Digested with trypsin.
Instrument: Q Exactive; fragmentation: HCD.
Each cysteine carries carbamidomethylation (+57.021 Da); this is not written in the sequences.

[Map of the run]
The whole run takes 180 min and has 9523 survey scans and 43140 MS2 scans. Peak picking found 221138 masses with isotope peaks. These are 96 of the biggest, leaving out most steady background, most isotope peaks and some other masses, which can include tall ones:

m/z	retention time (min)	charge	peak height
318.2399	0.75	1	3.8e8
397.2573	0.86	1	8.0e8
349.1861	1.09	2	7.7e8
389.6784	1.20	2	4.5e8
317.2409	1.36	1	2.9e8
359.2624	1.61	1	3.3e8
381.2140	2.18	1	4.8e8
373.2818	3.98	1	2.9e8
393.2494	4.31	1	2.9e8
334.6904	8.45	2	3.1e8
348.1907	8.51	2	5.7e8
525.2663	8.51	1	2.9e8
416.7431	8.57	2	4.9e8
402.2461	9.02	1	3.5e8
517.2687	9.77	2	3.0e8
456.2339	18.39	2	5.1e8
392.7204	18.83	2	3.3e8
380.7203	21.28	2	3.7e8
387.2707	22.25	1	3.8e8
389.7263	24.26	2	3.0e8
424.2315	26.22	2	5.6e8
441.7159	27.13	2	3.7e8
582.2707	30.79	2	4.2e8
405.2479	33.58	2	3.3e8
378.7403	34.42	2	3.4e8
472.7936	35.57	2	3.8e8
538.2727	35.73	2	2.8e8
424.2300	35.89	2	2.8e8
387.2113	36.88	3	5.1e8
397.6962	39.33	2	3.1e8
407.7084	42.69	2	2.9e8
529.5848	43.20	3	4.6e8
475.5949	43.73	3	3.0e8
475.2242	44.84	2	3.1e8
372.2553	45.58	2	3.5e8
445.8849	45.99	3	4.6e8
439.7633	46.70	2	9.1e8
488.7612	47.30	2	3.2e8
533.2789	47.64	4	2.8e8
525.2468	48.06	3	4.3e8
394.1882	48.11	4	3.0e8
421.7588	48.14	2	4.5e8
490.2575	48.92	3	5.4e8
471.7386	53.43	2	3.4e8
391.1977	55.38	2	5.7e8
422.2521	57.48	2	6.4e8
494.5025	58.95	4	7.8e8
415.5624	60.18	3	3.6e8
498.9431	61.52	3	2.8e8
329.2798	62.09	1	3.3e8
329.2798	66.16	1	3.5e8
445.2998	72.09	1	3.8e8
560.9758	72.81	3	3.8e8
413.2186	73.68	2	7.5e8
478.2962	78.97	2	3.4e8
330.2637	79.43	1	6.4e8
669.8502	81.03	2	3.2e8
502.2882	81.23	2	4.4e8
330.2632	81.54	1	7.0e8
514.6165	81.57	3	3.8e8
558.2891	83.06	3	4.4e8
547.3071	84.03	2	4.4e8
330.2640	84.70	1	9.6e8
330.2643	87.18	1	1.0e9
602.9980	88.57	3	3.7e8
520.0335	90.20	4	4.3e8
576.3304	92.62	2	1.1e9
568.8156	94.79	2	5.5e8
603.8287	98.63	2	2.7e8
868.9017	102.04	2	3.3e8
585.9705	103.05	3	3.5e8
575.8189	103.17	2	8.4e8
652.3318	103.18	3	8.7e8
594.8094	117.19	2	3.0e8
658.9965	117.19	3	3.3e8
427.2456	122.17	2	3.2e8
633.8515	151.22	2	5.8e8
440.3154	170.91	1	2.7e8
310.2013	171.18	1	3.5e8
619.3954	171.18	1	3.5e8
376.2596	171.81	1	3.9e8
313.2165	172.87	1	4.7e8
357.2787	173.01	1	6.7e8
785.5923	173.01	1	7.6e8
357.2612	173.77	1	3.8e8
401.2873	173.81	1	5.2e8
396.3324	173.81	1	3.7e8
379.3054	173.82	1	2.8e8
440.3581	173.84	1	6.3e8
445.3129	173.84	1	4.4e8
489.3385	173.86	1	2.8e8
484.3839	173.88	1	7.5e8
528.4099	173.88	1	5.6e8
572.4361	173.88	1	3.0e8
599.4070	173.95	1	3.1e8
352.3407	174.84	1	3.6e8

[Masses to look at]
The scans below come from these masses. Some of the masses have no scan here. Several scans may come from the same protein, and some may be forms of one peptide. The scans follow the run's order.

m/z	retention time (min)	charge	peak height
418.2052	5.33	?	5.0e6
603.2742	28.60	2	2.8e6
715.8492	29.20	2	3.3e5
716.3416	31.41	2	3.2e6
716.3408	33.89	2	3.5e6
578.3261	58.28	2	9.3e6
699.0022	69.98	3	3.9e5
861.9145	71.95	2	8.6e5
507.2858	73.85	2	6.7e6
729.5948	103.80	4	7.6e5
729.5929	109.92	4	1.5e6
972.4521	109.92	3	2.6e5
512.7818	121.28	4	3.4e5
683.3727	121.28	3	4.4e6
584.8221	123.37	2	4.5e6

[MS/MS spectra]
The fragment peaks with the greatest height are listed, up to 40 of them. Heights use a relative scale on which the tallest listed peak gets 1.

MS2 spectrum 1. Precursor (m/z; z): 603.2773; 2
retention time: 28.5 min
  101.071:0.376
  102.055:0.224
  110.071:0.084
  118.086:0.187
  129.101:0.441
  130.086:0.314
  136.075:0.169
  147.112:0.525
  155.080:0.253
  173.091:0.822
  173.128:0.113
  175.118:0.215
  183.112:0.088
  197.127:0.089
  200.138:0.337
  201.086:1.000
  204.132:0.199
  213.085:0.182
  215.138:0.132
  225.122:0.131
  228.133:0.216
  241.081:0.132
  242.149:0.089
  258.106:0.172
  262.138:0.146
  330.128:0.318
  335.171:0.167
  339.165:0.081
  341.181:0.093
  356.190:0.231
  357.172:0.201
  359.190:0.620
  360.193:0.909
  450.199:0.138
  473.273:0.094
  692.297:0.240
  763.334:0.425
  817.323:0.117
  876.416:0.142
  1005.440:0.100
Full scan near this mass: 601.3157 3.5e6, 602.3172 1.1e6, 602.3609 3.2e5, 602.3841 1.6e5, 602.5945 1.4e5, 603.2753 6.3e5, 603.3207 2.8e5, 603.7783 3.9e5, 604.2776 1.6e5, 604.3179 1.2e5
Suggested sequence: AEELANQDMGK
Confidence in the match: 99%
Other possibilities: none in contention
Peak identities:
  101.071:0.376 imm(Q)
  102.055:0.224 imm(E)
  110.071:0.084 ?
  118.086:0.187 ?
  129.101:0.441 y1-H2O
  130.086:0.314 y1-NH3
  136.075:0.169 ?
  147.112:0.525 y1
  155.080:0.253 ?
  173.091:0.822 a2
  173.128:0.113 ?
  175.118:0.215 ?
  183.112:0.088 ?
  197.127:0.089 ?
  200.138:0.337 ?
  201.086:1.000 b2
  204.132:0.199 y2
  213.085:0.182 ?
  215.138:0.132 ?
  225.122:0.131 ?
  228.133:0.216 ?
  241.081:0.132 ?
  242.149:0.089 ?
  258.106:0.172 ?
  262.138:0.146 ?
  330.128:0.318 b3
  335.171:0.167 y3
  339.165:0.081 ?
  341.181:0.093 ?
  356.190:0.231 ?
  357.172:0.201 ?
  359.190:0.620 ?
  360.193:0.909 ?
  450.199:0.138 y4
  473.273:0.094 ?
  692.297:0.240 y6
  763.334:0.425 y7
  817.323:0.117 ?
  876.416:0.142 y8
  1005.440:0.100 ?

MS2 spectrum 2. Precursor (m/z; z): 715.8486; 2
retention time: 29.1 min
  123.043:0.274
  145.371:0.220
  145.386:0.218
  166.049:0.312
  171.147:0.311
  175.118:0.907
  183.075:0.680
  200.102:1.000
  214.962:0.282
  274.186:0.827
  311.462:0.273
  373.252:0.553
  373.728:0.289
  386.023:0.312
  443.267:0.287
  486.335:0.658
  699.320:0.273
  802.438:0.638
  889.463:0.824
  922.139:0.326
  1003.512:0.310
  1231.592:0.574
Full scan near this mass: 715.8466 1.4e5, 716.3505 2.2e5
Suggested sequence: AQNNNSSNDLVVR
Confidence in the match: 99%
Other possibilities: none in contention
Peak identities:
  123.043:0.274 ?
  145.371:0.220 ?
  145.386:0.218 ?
  166.049:0.312 ?
  171.147:0.311 ?
  175.118:0.907 y1
  183.075:0.680 b2-NH3
  200.102:1.000 b2
  214.962:0.282 ?
  274.186:0.827 y2
  311.462:0.273 ?
  373.252:0.553 y3
  373.728:0.289 ?
  386.023:0.312 ?
  443.267:0.287 ?
  486.335:0.658 y4
  699.320:0.273 ?
  802.438:0.638 y7
  889.463:0.824 y8
  922.139:0.326 ?
  1003.512:0.310 y9
  1231.592:0.574 y11

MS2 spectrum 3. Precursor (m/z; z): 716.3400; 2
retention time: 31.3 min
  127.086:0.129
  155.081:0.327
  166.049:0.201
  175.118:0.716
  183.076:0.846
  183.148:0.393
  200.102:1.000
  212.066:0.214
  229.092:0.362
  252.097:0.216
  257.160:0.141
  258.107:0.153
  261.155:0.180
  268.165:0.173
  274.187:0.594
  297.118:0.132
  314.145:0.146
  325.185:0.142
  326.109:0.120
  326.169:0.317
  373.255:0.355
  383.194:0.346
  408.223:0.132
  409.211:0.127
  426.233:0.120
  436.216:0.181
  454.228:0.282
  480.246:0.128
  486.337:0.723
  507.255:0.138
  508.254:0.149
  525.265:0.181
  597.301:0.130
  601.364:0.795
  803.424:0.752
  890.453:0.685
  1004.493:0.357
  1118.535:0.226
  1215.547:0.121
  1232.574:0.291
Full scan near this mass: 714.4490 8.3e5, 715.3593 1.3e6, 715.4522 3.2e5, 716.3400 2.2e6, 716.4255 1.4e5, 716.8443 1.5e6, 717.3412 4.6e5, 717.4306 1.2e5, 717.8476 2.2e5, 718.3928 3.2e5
Relative to scan 2, the neutral mass is about 0.98 Da heavier. Recurring here: that scan's b2, y1, y2, y3 and y4. Moved by the same mass: that scan's y7 to 803.424, y8 to 890.453, y9 to 1004.493, y11 to 1232.574.
Suggested sequence: AQNNNSSN[Deamidated]DLVVR
Confidence in the match: 98%
Other possibilities: none in contention
Peak identities:
  127.086:0.129 ?
  155.081:0.327 ?
  166.049:0.201 ?
  175.118:0.716 y1
  183.076:0.846 b2-NH3
  183.148:0.393 ?
  200.102:1.000 b2
  212.066:0.214 ?
  229.092:0.362 internal-NN
  252.097:0.216 ?
  257.160:0.141 y2-NH3
  258.107:0.153 ?
  261.155:0.180 ?
  268.165:0.173 ?
  274.187:0.594 y2
  297.118:0.132 b3-NH3
  314.145:0.146 b3
  325.185:0.142 ?
  326.109:0.120 ?
  326.169:0.317 ?
  373.255:0.355 y3
  383.194:0.346 ?
  408.223:0.132 ?
  409.211:0.127 ?
  426.233:0.120 ?
  436.216:0.181 ?
  454.228:0.282 ?
  480.246:0.128 ?
  486.337:0.723 y4
  507.255:0.138 ?
  508.254:0.149 ?
  525.265:0.181 ?
  597.301:0.130 ?
  601.364:0.795 y5
  803.424:0.752 y7
  890.453:0.685 y8
  1004.493:0.357 y9
  1118.535:0.226 y10
  1215.547:0.121 y11-NH3
  1232.574:0.291 y11

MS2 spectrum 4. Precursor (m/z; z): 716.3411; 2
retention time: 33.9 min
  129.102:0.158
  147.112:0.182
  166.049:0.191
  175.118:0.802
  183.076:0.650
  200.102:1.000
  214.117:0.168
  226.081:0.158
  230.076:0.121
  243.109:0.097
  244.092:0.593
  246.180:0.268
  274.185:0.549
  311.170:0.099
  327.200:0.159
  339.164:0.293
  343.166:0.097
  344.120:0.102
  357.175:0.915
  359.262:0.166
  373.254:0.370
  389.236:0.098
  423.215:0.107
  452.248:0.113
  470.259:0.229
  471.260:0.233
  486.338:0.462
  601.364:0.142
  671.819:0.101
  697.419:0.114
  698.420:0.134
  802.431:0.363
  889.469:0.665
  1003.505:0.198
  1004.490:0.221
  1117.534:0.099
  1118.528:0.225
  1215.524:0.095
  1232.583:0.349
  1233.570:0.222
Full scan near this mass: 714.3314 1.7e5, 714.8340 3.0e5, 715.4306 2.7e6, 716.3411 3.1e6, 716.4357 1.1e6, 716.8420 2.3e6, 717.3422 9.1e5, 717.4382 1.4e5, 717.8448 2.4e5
Suggested sequence: AQNN[Deamidated]NSSNDLVVR
Confidence in the match: 45%
Other possibilities: AQNNN[Deamidated]SSNDLVVR [45%]; AQN[Deamidated]NNSSNDLVVR [10%]
The peaks do not settle the modification site.
Peak identities for the leading candidate:
  129.102:0.158 ?
  147.112:0.182 ?
  166.049:0.191 ?
  175.118:0.802 y1
  183.076:0.650 b2-NH3
  200.102:1.000 b2
  214.117:0.168 ?
  226.081:0.158 ?
  230.076:0.121 internal-NN[Deamidated]
  243.109:0.097 internal-QN
  244.092:0.593 ?
  246.180:0.268 ?
  274.185:0.549 y2
  311.170:0.099 ?
  327.200:0.159 ?
  339.164:0.293 ?
  343.166:0.097 ?
  344.120:0.102 internal-NN[Deamidated]N
  357.175:0.915 ?
  359.262:0.166 ?
  373.254:0.370 y3
  389.236:0.098 ?
  423.215:0.107 ?
  452.248:0.113 ?
  470.259:0.229 ?
  471.260:0.233 ?
  486.338:0.462 y4
  601.364:0.142 y5
  671.819:0.101 y12-H2O^2
  697.419:0.114 ?
  698.420:0.134 ?
  802.431:0.363 y7
  889.469:0.665 y8
  1003.505:0.198 y9
  1004.490:0.221 ?
  1117.534:0.099 ?
  1118.528:0.225 y10
  1215.524:0.095 ?
  1232.583:0.349 y11
  1233.570:0.222 ?

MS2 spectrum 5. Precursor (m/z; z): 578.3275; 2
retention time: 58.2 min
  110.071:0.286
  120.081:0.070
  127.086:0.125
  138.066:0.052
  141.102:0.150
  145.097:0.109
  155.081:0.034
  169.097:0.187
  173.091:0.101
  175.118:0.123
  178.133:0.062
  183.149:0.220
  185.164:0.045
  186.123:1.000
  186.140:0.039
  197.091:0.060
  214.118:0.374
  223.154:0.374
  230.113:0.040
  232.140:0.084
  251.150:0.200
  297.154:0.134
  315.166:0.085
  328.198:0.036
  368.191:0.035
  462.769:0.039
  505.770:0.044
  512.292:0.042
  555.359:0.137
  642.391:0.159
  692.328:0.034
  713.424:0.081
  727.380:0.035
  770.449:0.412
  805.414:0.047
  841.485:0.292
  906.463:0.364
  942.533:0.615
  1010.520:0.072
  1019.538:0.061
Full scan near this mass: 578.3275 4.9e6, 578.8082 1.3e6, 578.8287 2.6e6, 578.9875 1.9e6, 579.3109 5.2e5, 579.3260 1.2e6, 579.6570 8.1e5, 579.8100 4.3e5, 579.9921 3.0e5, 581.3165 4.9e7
Suggested sequence: NVTAGASPIGLR
Confidence in the match: 99%
Other possibilities: none in contention
Peak identities:
  110.071:0.286 ?
  120.081:0.070 ?
  127.086:0.125 ?
  138.066:0.052 ?
  141.102:0.150 ?
  145.097:0.109 internal-TA-CO
  155.081:0.034 internal-TA-H2O
  169.097:0.187 ?
  173.091:0.101 internal-TA
  175.118:0.123 y1
  178.133:0.062 ?
  183.149:0.220 ?
  185.164:0.045 ?
  186.123:1.000 a2
  186.140:0.039 ?
  197.091:0.060 b2-NH3
  214.118:0.374 b2
  223.154:0.374 ?
  230.113:0.040 internal-TAG
  232.140:0.084 ?
  251.150:0.200 ?
  297.154:0.134 b3-H2O
  315.166:0.085 b3
  328.198:0.036 y3-NH3
  368.191:0.035 b4-H2O
  462.769:0.039 y10-H2O^2
  505.770:0.044 ?
  512.292:0.042 ?
  555.359:0.137 y5
  642.391:0.159 y6
  692.328:0.034 ?
  713.424:0.081 y7
  727.380:0.035 ?
  770.449:0.412 y8
  805.414:0.047 ?
  841.485:0.292 y9
  906.463:0.364 ?
  942.533:0.615 y10
  1010.520:0.072 ?
  1019.538:0.061 ?

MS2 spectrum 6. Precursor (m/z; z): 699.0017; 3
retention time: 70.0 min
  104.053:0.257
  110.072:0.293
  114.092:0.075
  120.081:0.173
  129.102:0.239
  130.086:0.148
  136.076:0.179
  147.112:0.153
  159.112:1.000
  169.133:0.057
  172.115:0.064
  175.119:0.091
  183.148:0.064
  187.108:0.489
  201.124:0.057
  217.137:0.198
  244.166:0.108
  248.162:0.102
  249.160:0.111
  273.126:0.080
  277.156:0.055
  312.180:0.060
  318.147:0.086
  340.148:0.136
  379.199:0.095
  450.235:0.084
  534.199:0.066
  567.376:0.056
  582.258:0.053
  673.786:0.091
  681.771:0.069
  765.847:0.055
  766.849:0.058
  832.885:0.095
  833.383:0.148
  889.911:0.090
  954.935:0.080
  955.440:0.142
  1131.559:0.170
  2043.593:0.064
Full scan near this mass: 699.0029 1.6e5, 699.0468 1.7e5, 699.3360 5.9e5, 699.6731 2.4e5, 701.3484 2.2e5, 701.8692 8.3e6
Suggested sequence: SVMIDGSHHPIDENIAMTK
Confidence in the match: 99%
Other possibilities: none in contention
Peak identities:
  104.053:0.257 imm(M)
  110.072:0.293 imm(H)
  114.092:0.075 ?
  120.081:0.173 ?
  129.102:0.239 y1-H2O
  130.086:0.148 y1-NH3
  136.076:0.179 ?
  147.112:0.153 y1
  159.112:1.000 a2
  169.133:0.057 ?
  172.115:0.064 ?
  175.119:0.091 ?
  183.148:0.064 ?
  187.108:0.489 b2
  201.124:0.057 ?
  217.137:0.198 ?
  244.166:0.108 ?
  248.162:0.102 y2
  249.160:0.111 ?
  273.126:0.080 ?
  277.156:0.055 ?
  312.180:0.060 ?
  318.147:0.086 b3
  340.148:0.136 ?
  379.199:0.095 y3
  450.235:0.084 y4
  534.199:0.066 ?
  567.376:0.056 ?
  582.258:0.053 ?
  673.786:0.091 ?
  681.771:0.069 ?
  765.847:0.055 ?
  766.849:0.058 b14^2
  832.885:0.095 y15^2
  833.383:0.148 y15^2 iso1
  889.911:0.090 ?
  954.935:0.080 y17^2
  955.440:0.142 y17^2 iso1
  1131.559:0.170 y10
  2043.593:0.064 ?

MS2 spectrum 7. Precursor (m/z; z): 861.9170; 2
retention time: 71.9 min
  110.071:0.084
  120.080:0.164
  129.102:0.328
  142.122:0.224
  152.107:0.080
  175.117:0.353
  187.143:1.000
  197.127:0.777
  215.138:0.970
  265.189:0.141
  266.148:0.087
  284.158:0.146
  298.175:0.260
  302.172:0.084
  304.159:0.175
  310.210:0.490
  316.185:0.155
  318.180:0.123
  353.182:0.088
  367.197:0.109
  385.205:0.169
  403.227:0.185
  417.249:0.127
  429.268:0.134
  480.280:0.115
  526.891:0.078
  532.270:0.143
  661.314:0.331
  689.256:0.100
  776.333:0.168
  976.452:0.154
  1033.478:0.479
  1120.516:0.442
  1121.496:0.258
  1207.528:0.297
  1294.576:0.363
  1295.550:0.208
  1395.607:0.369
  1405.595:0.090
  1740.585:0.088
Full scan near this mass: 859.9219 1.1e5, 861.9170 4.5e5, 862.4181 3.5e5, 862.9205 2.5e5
Suggested sequence: ITITSSSGLSDEEIDR
Confidence in the match: 99%
Other possibilities: none in contention
Peak identities:
  110.071:0.084 ?
  120.080:0.164 ?
  129.102:0.328 ?
  142.122:0.224 ?
  152.107:0.080 ?
  175.117:0.353 y1
  187.143:1.000 a2
  197.127:0.777 b2-H2O
  215.138:0.970 b2
  265.189:0.141 ?
  266.148:0.087 ?
  284.158:0.146 internal-ITS-H2O
  298.175:0.260 internal-TIT-H2O
  302.172:0.084 internal-ITS
  304.159:0.175 ?
  310.210:0.490 b3-H2O
  316.185:0.155 internal-TIT
  318.180:0.123 ?
  353.182:0.088 ?
  367.197:0.109 ?
  385.205:0.169 ?
  403.227:0.185 y3
  417.249:0.127 ?
  429.268:0.134 b4
  480.280:0.115 ?
  526.891:0.078 ?
  532.270:0.143 y4
  661.314:0.331 y5
  689.256:0.100 ?
  776.333:0.168 y6
  976.452:0.154 y8
  1033.478:0.479 y9
  1120.516:0.442 y10
  1121.496:0.258 ?
  1207.528:0.297 y11
  1294.576:0.363 y12
  1295.550:0.208 ?
  1395.607:0.369 y13
  1405.595:0.090 ?
  1740.585:0.088 ?

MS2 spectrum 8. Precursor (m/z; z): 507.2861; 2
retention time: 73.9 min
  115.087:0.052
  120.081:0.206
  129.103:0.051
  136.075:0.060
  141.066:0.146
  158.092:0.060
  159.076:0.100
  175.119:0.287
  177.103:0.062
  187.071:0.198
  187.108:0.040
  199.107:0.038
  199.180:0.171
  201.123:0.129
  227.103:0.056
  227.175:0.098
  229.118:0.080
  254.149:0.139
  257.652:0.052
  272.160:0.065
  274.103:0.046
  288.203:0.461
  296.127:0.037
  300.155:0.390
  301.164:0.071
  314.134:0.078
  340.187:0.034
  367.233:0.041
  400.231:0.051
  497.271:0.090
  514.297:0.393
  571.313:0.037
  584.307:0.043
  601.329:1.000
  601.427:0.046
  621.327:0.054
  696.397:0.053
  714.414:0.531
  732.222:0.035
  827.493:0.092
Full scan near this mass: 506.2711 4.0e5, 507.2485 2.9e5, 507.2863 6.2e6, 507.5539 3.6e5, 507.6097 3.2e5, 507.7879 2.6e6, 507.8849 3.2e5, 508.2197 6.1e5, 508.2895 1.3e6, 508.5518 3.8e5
Suggested sequence: no peptide assigned

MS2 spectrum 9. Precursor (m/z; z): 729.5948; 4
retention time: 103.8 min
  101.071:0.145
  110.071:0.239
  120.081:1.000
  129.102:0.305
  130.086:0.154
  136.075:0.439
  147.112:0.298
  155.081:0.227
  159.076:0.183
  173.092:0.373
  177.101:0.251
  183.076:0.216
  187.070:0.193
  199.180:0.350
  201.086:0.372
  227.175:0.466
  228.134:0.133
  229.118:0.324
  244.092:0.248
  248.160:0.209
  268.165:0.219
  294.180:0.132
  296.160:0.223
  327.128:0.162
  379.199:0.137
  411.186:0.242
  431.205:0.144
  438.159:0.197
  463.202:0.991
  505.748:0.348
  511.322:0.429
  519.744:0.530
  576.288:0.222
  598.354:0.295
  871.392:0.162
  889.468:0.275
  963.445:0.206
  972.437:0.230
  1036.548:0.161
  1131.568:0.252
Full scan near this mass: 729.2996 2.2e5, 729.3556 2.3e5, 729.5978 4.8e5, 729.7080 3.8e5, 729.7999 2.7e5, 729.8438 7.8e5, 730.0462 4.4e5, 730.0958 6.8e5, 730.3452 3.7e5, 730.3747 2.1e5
Relative to scan 6, this peptide measures about 820.37 Da heavier. Shared peaks include scan 6's y1, y2, y3 and y10.
Suggested sequence: EAIDAGFTSVM[Oxidation]IDGSHHPIDENIAMTK
Confidence in the match: 60%
Other possibilities: none in contention
Peak identities:
  101.071:0.145 ?
  110.071:0.239 imm(H)
  120.081:1.000 imm(F)
  129.102:0.305 y1-H2O
  130.086:0.154 y1-NH3
  136.075:0.439 ?
  147.112:0.298 y1
  155.081:0.227 ?
  159.076:0.183 ?
  173.092:0.373 a2
  177.101:0.251 ?
  183.076:0.216 b2-H2O
  187.070:0.193 ?
  199.180:0.350 ?
  201.086:0.372 b2
  227.175:0.466 ?
  228.134:0.133 ?
  229.118:0.324 ?
  244.092:0.248 internal-DAG
  248.160:0.209 y2
  268.165:0.219 ?
  294.180:0.132 ?
  296.160:0.223 b3-H2O
  327.128:0.162 ?
  379.199:0.137 y3
  411.186:0.242 b4-H2O
  431.205:0.144 ?
  438.159:0.197 ?
  463.202:0.991 ?
  505.748:0.348 ?
  511.322:0.429 ?
  519.744:0.530 ?
  576.288:0.222 ?
  598.354:0.295 ?
  871.392:0.162 ?
  889.468:0.275 ?
  963.445:0.206 ?
  972.437:0.230 ?
  1036.548:0.161 ?
  1131.568:0.252 y10

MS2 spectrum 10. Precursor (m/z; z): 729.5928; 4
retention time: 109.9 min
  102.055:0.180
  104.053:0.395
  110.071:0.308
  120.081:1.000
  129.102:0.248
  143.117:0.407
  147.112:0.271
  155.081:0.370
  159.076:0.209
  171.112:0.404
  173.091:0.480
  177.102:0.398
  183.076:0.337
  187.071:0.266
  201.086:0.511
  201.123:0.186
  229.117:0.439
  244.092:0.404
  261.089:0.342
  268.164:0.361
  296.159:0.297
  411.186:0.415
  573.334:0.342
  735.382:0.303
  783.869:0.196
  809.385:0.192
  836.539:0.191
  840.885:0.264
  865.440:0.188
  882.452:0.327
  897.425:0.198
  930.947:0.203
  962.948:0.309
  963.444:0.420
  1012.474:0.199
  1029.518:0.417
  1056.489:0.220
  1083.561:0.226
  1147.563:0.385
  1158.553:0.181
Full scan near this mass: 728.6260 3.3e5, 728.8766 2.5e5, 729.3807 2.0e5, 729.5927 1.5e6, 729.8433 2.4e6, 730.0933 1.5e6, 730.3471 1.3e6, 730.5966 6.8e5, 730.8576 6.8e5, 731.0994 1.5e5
Suggested sequence: EAIDAGFTSVMIDGSHHPIDENIAM[Oxidation]TK
Confidence in the match: 90%
Other possibilities: none in contention
Peak identities:
  102.055:0.180 a1
  104.053:0.395 imm(M)
  110.071:0.308 imm(H)
  120.081:1.000 imm(F)
  129.102:0.248 y1-H2O
  143.117:0.407 ?
  147.112:0.271 y1
  155.081:0.370 ?
  159.076:0.209 internal-DA-CO
  171.112:0.404 ?
  173.091:0.480 a2
  177.102:0.398 ?
  183.076:0.337 b2-H2O
  187.071:0.266 internal-DA
  201.086:0.511 b2
  201.123:0.186 internal-ID-CO
  229.117:0.439 internal-ID
  244.092:0.404 internal-EN
  261.089:0.342 ?
  268.164:0.361 ?
  296.159:0.297 b3-H2O
  411.186:0.415 b4-H2O
  573.334:0.342 ?
  735.382:0.303 ?
  783.869:0.196 ?
  809.385:0.192 ?
  836.539:0.191 ?
  840.885:0.264 y15^2
  865.440:0.188 ?
  882.452:0.327 ?
  897.425:0.198 y16^2
  930.947:0.203 y17-CH4SO^2
  962.948:0.309 y17^2
  963.444:0.420 y17^2 iso1
  1012.474:0.199 y18^2
  1029.518:0.417 ?
  1056.489:0.220 ?
  1083.561:0.226 y10-CH4SO
  1147.563:0.385 y10
  1158.553:0.181 ?

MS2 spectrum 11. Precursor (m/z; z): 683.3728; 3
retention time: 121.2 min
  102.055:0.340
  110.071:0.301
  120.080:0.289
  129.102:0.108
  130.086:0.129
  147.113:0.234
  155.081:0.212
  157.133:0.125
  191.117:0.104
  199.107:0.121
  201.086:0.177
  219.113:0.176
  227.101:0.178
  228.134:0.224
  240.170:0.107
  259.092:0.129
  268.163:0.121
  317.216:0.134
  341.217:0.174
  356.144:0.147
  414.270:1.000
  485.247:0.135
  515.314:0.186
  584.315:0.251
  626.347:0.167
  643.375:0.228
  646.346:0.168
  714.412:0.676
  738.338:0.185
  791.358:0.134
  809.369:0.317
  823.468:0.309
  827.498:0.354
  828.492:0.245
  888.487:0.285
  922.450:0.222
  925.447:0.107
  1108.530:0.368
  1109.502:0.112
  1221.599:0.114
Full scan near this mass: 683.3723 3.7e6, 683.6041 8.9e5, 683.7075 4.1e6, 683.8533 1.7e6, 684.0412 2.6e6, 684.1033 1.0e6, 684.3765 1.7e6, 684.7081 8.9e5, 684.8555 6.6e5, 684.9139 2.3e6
Suggested sequence: AAELHTDALEGLIAQTPGIK
Confidence in the match: 99%
Other possibilities: none in contention
Peak identities:
  102.055:0.340 imm(E)
  110.071:0.301 imm(H)
  120.080:0.289 ?
  129.102:0.108 y1-H2O
  130.086:0.129 y1-NH3
  147.113:0.234 y1
  155.081:0.212 internal-PG
  157.133:0.125 ?
  191.117:0.104 ?
  199.107:0.121 internal-TP
  201.086:0.177 internal-AE
  219.113:0.176 ?
  227.101:0.178 ?
  228.134:0.224 ?
  240.170:0.107 ?
  259.092:0.129 ?
  268.163:0.121 internal-PGI
  317.216:0.134 y3
  341.217:0.174 ?
  356.144:0.147 ?
  414.270:1.000 y4
  485.247:0.135 ?
  515.314:0.186 y5
  584.315:0.251 ?
  626.347:0.167 y6-NH3
  643.375:0.228 y6
  646.346:0.168 ?
  714.412:0.676 y7
  738.338:0.185 b7
  791.358:0.134 b8-H2O
  809.369:0.317 b8
  823.468:0.309 ?
  827.498:0.354 y8
  828.492:0.245 ?
  888.487:0.285 ?
  922.450:0.222 b9
  925.447:0.107 ?
  1108.530:0.368 b11
  1109.502:0.112 ?
  1221.599:0.114 b12

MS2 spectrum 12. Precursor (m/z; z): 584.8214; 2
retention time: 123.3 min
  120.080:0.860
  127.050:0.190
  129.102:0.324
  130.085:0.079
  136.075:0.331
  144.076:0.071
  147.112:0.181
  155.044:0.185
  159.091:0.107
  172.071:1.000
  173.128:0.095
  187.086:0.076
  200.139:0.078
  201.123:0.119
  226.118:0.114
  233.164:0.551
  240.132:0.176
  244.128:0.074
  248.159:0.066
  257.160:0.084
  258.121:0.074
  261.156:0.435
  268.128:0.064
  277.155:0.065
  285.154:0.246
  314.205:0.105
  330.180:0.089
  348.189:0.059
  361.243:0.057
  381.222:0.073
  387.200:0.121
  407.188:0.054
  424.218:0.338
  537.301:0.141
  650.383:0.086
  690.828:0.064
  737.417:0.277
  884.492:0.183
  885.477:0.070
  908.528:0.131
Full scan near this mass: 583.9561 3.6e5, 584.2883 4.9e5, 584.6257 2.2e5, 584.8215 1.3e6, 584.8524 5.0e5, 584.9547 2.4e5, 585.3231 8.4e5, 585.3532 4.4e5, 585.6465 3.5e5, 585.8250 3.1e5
Suggested sequence: GNLFSLIYNK
Confidence in the match: 99%
Other possibilities: none in contention
Peak identities:
  120.080:0.860 imm(F)
  127.050:0.190 ?
  129.102:0.324 y1-H2O
  130.085:0.079 y1-NH3
  136.075:0.331 imm(Y)
  144.076:0.071 a2
  147.112:0.181 y1
  155.044:0.185 b2-NH3
  159.091:0.107 ?
  172.071:1.000 b2
  173.128:0.095 internal-SL-CO
  187.086:0.076 ?
  200.139:0.078 ?
  201.123:0.119 internal-SL
  226.118:0.114 ?
  233.164:0.551 ?
  240.132:0.176 ?
  244.128:0.074 y2-NH3
  248.159:0.066 ?
  257.160:0.084 a3
  258.121:0.074 ?
  261.156:0.435 y2
  268.128:0.064 b3-NH3
  277.155:0.065 internal-IY
  285.154:0.246 b3
  314.205:0.105 internal-SLI
  330.180:0.089 internal-LFS-H2O
  348.189:0.059 internal-LFS
  361.243:0.057 ?
  381.222:0.073 ?
  387.200:0.121 ?
  407.188:0.054 y3-NH3
  424.218:0.338 y3
  537.301:0.141 y4
  650.383:0.086 y5
  690.828:0.064 ?
  737.417:0.277 y6
  884.492:0.183 y7
  885.477:0.070 ?
  908.528:0.131 ?

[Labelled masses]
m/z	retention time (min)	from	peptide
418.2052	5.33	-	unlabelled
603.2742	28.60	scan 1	AEELANQDMGK
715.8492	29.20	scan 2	AQNNNSSNDLVVR
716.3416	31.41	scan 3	AQNNNSSN[Deamidated]DLVVR
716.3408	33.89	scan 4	AQNN[Deamidated]NSSNDLVVR (site uncertain)
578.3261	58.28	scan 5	NVTAGASPIGLR
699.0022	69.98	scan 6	SVMIDGSHHPIDENIAMTK
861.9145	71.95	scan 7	ITITSSSGLSDEEIDR
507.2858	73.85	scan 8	unlabelled
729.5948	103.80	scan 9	EAIDAGFTSVM[Oxidation]IDGSHHPIDENIAMTK (uncertain)
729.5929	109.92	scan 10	EAIDAGFTSVMIDGSHHPIDENIAM[Oxidation]TK
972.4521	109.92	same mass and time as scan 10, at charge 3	EAIDAGFTSVMIDGSHHPIDENIAM[Oxidation]TK
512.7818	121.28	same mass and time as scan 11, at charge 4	AAELHTDALEGLIAQTPGIK
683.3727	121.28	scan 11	AAELHTDALEGLIAQTPGIK
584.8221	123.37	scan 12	GNLFSLIYNK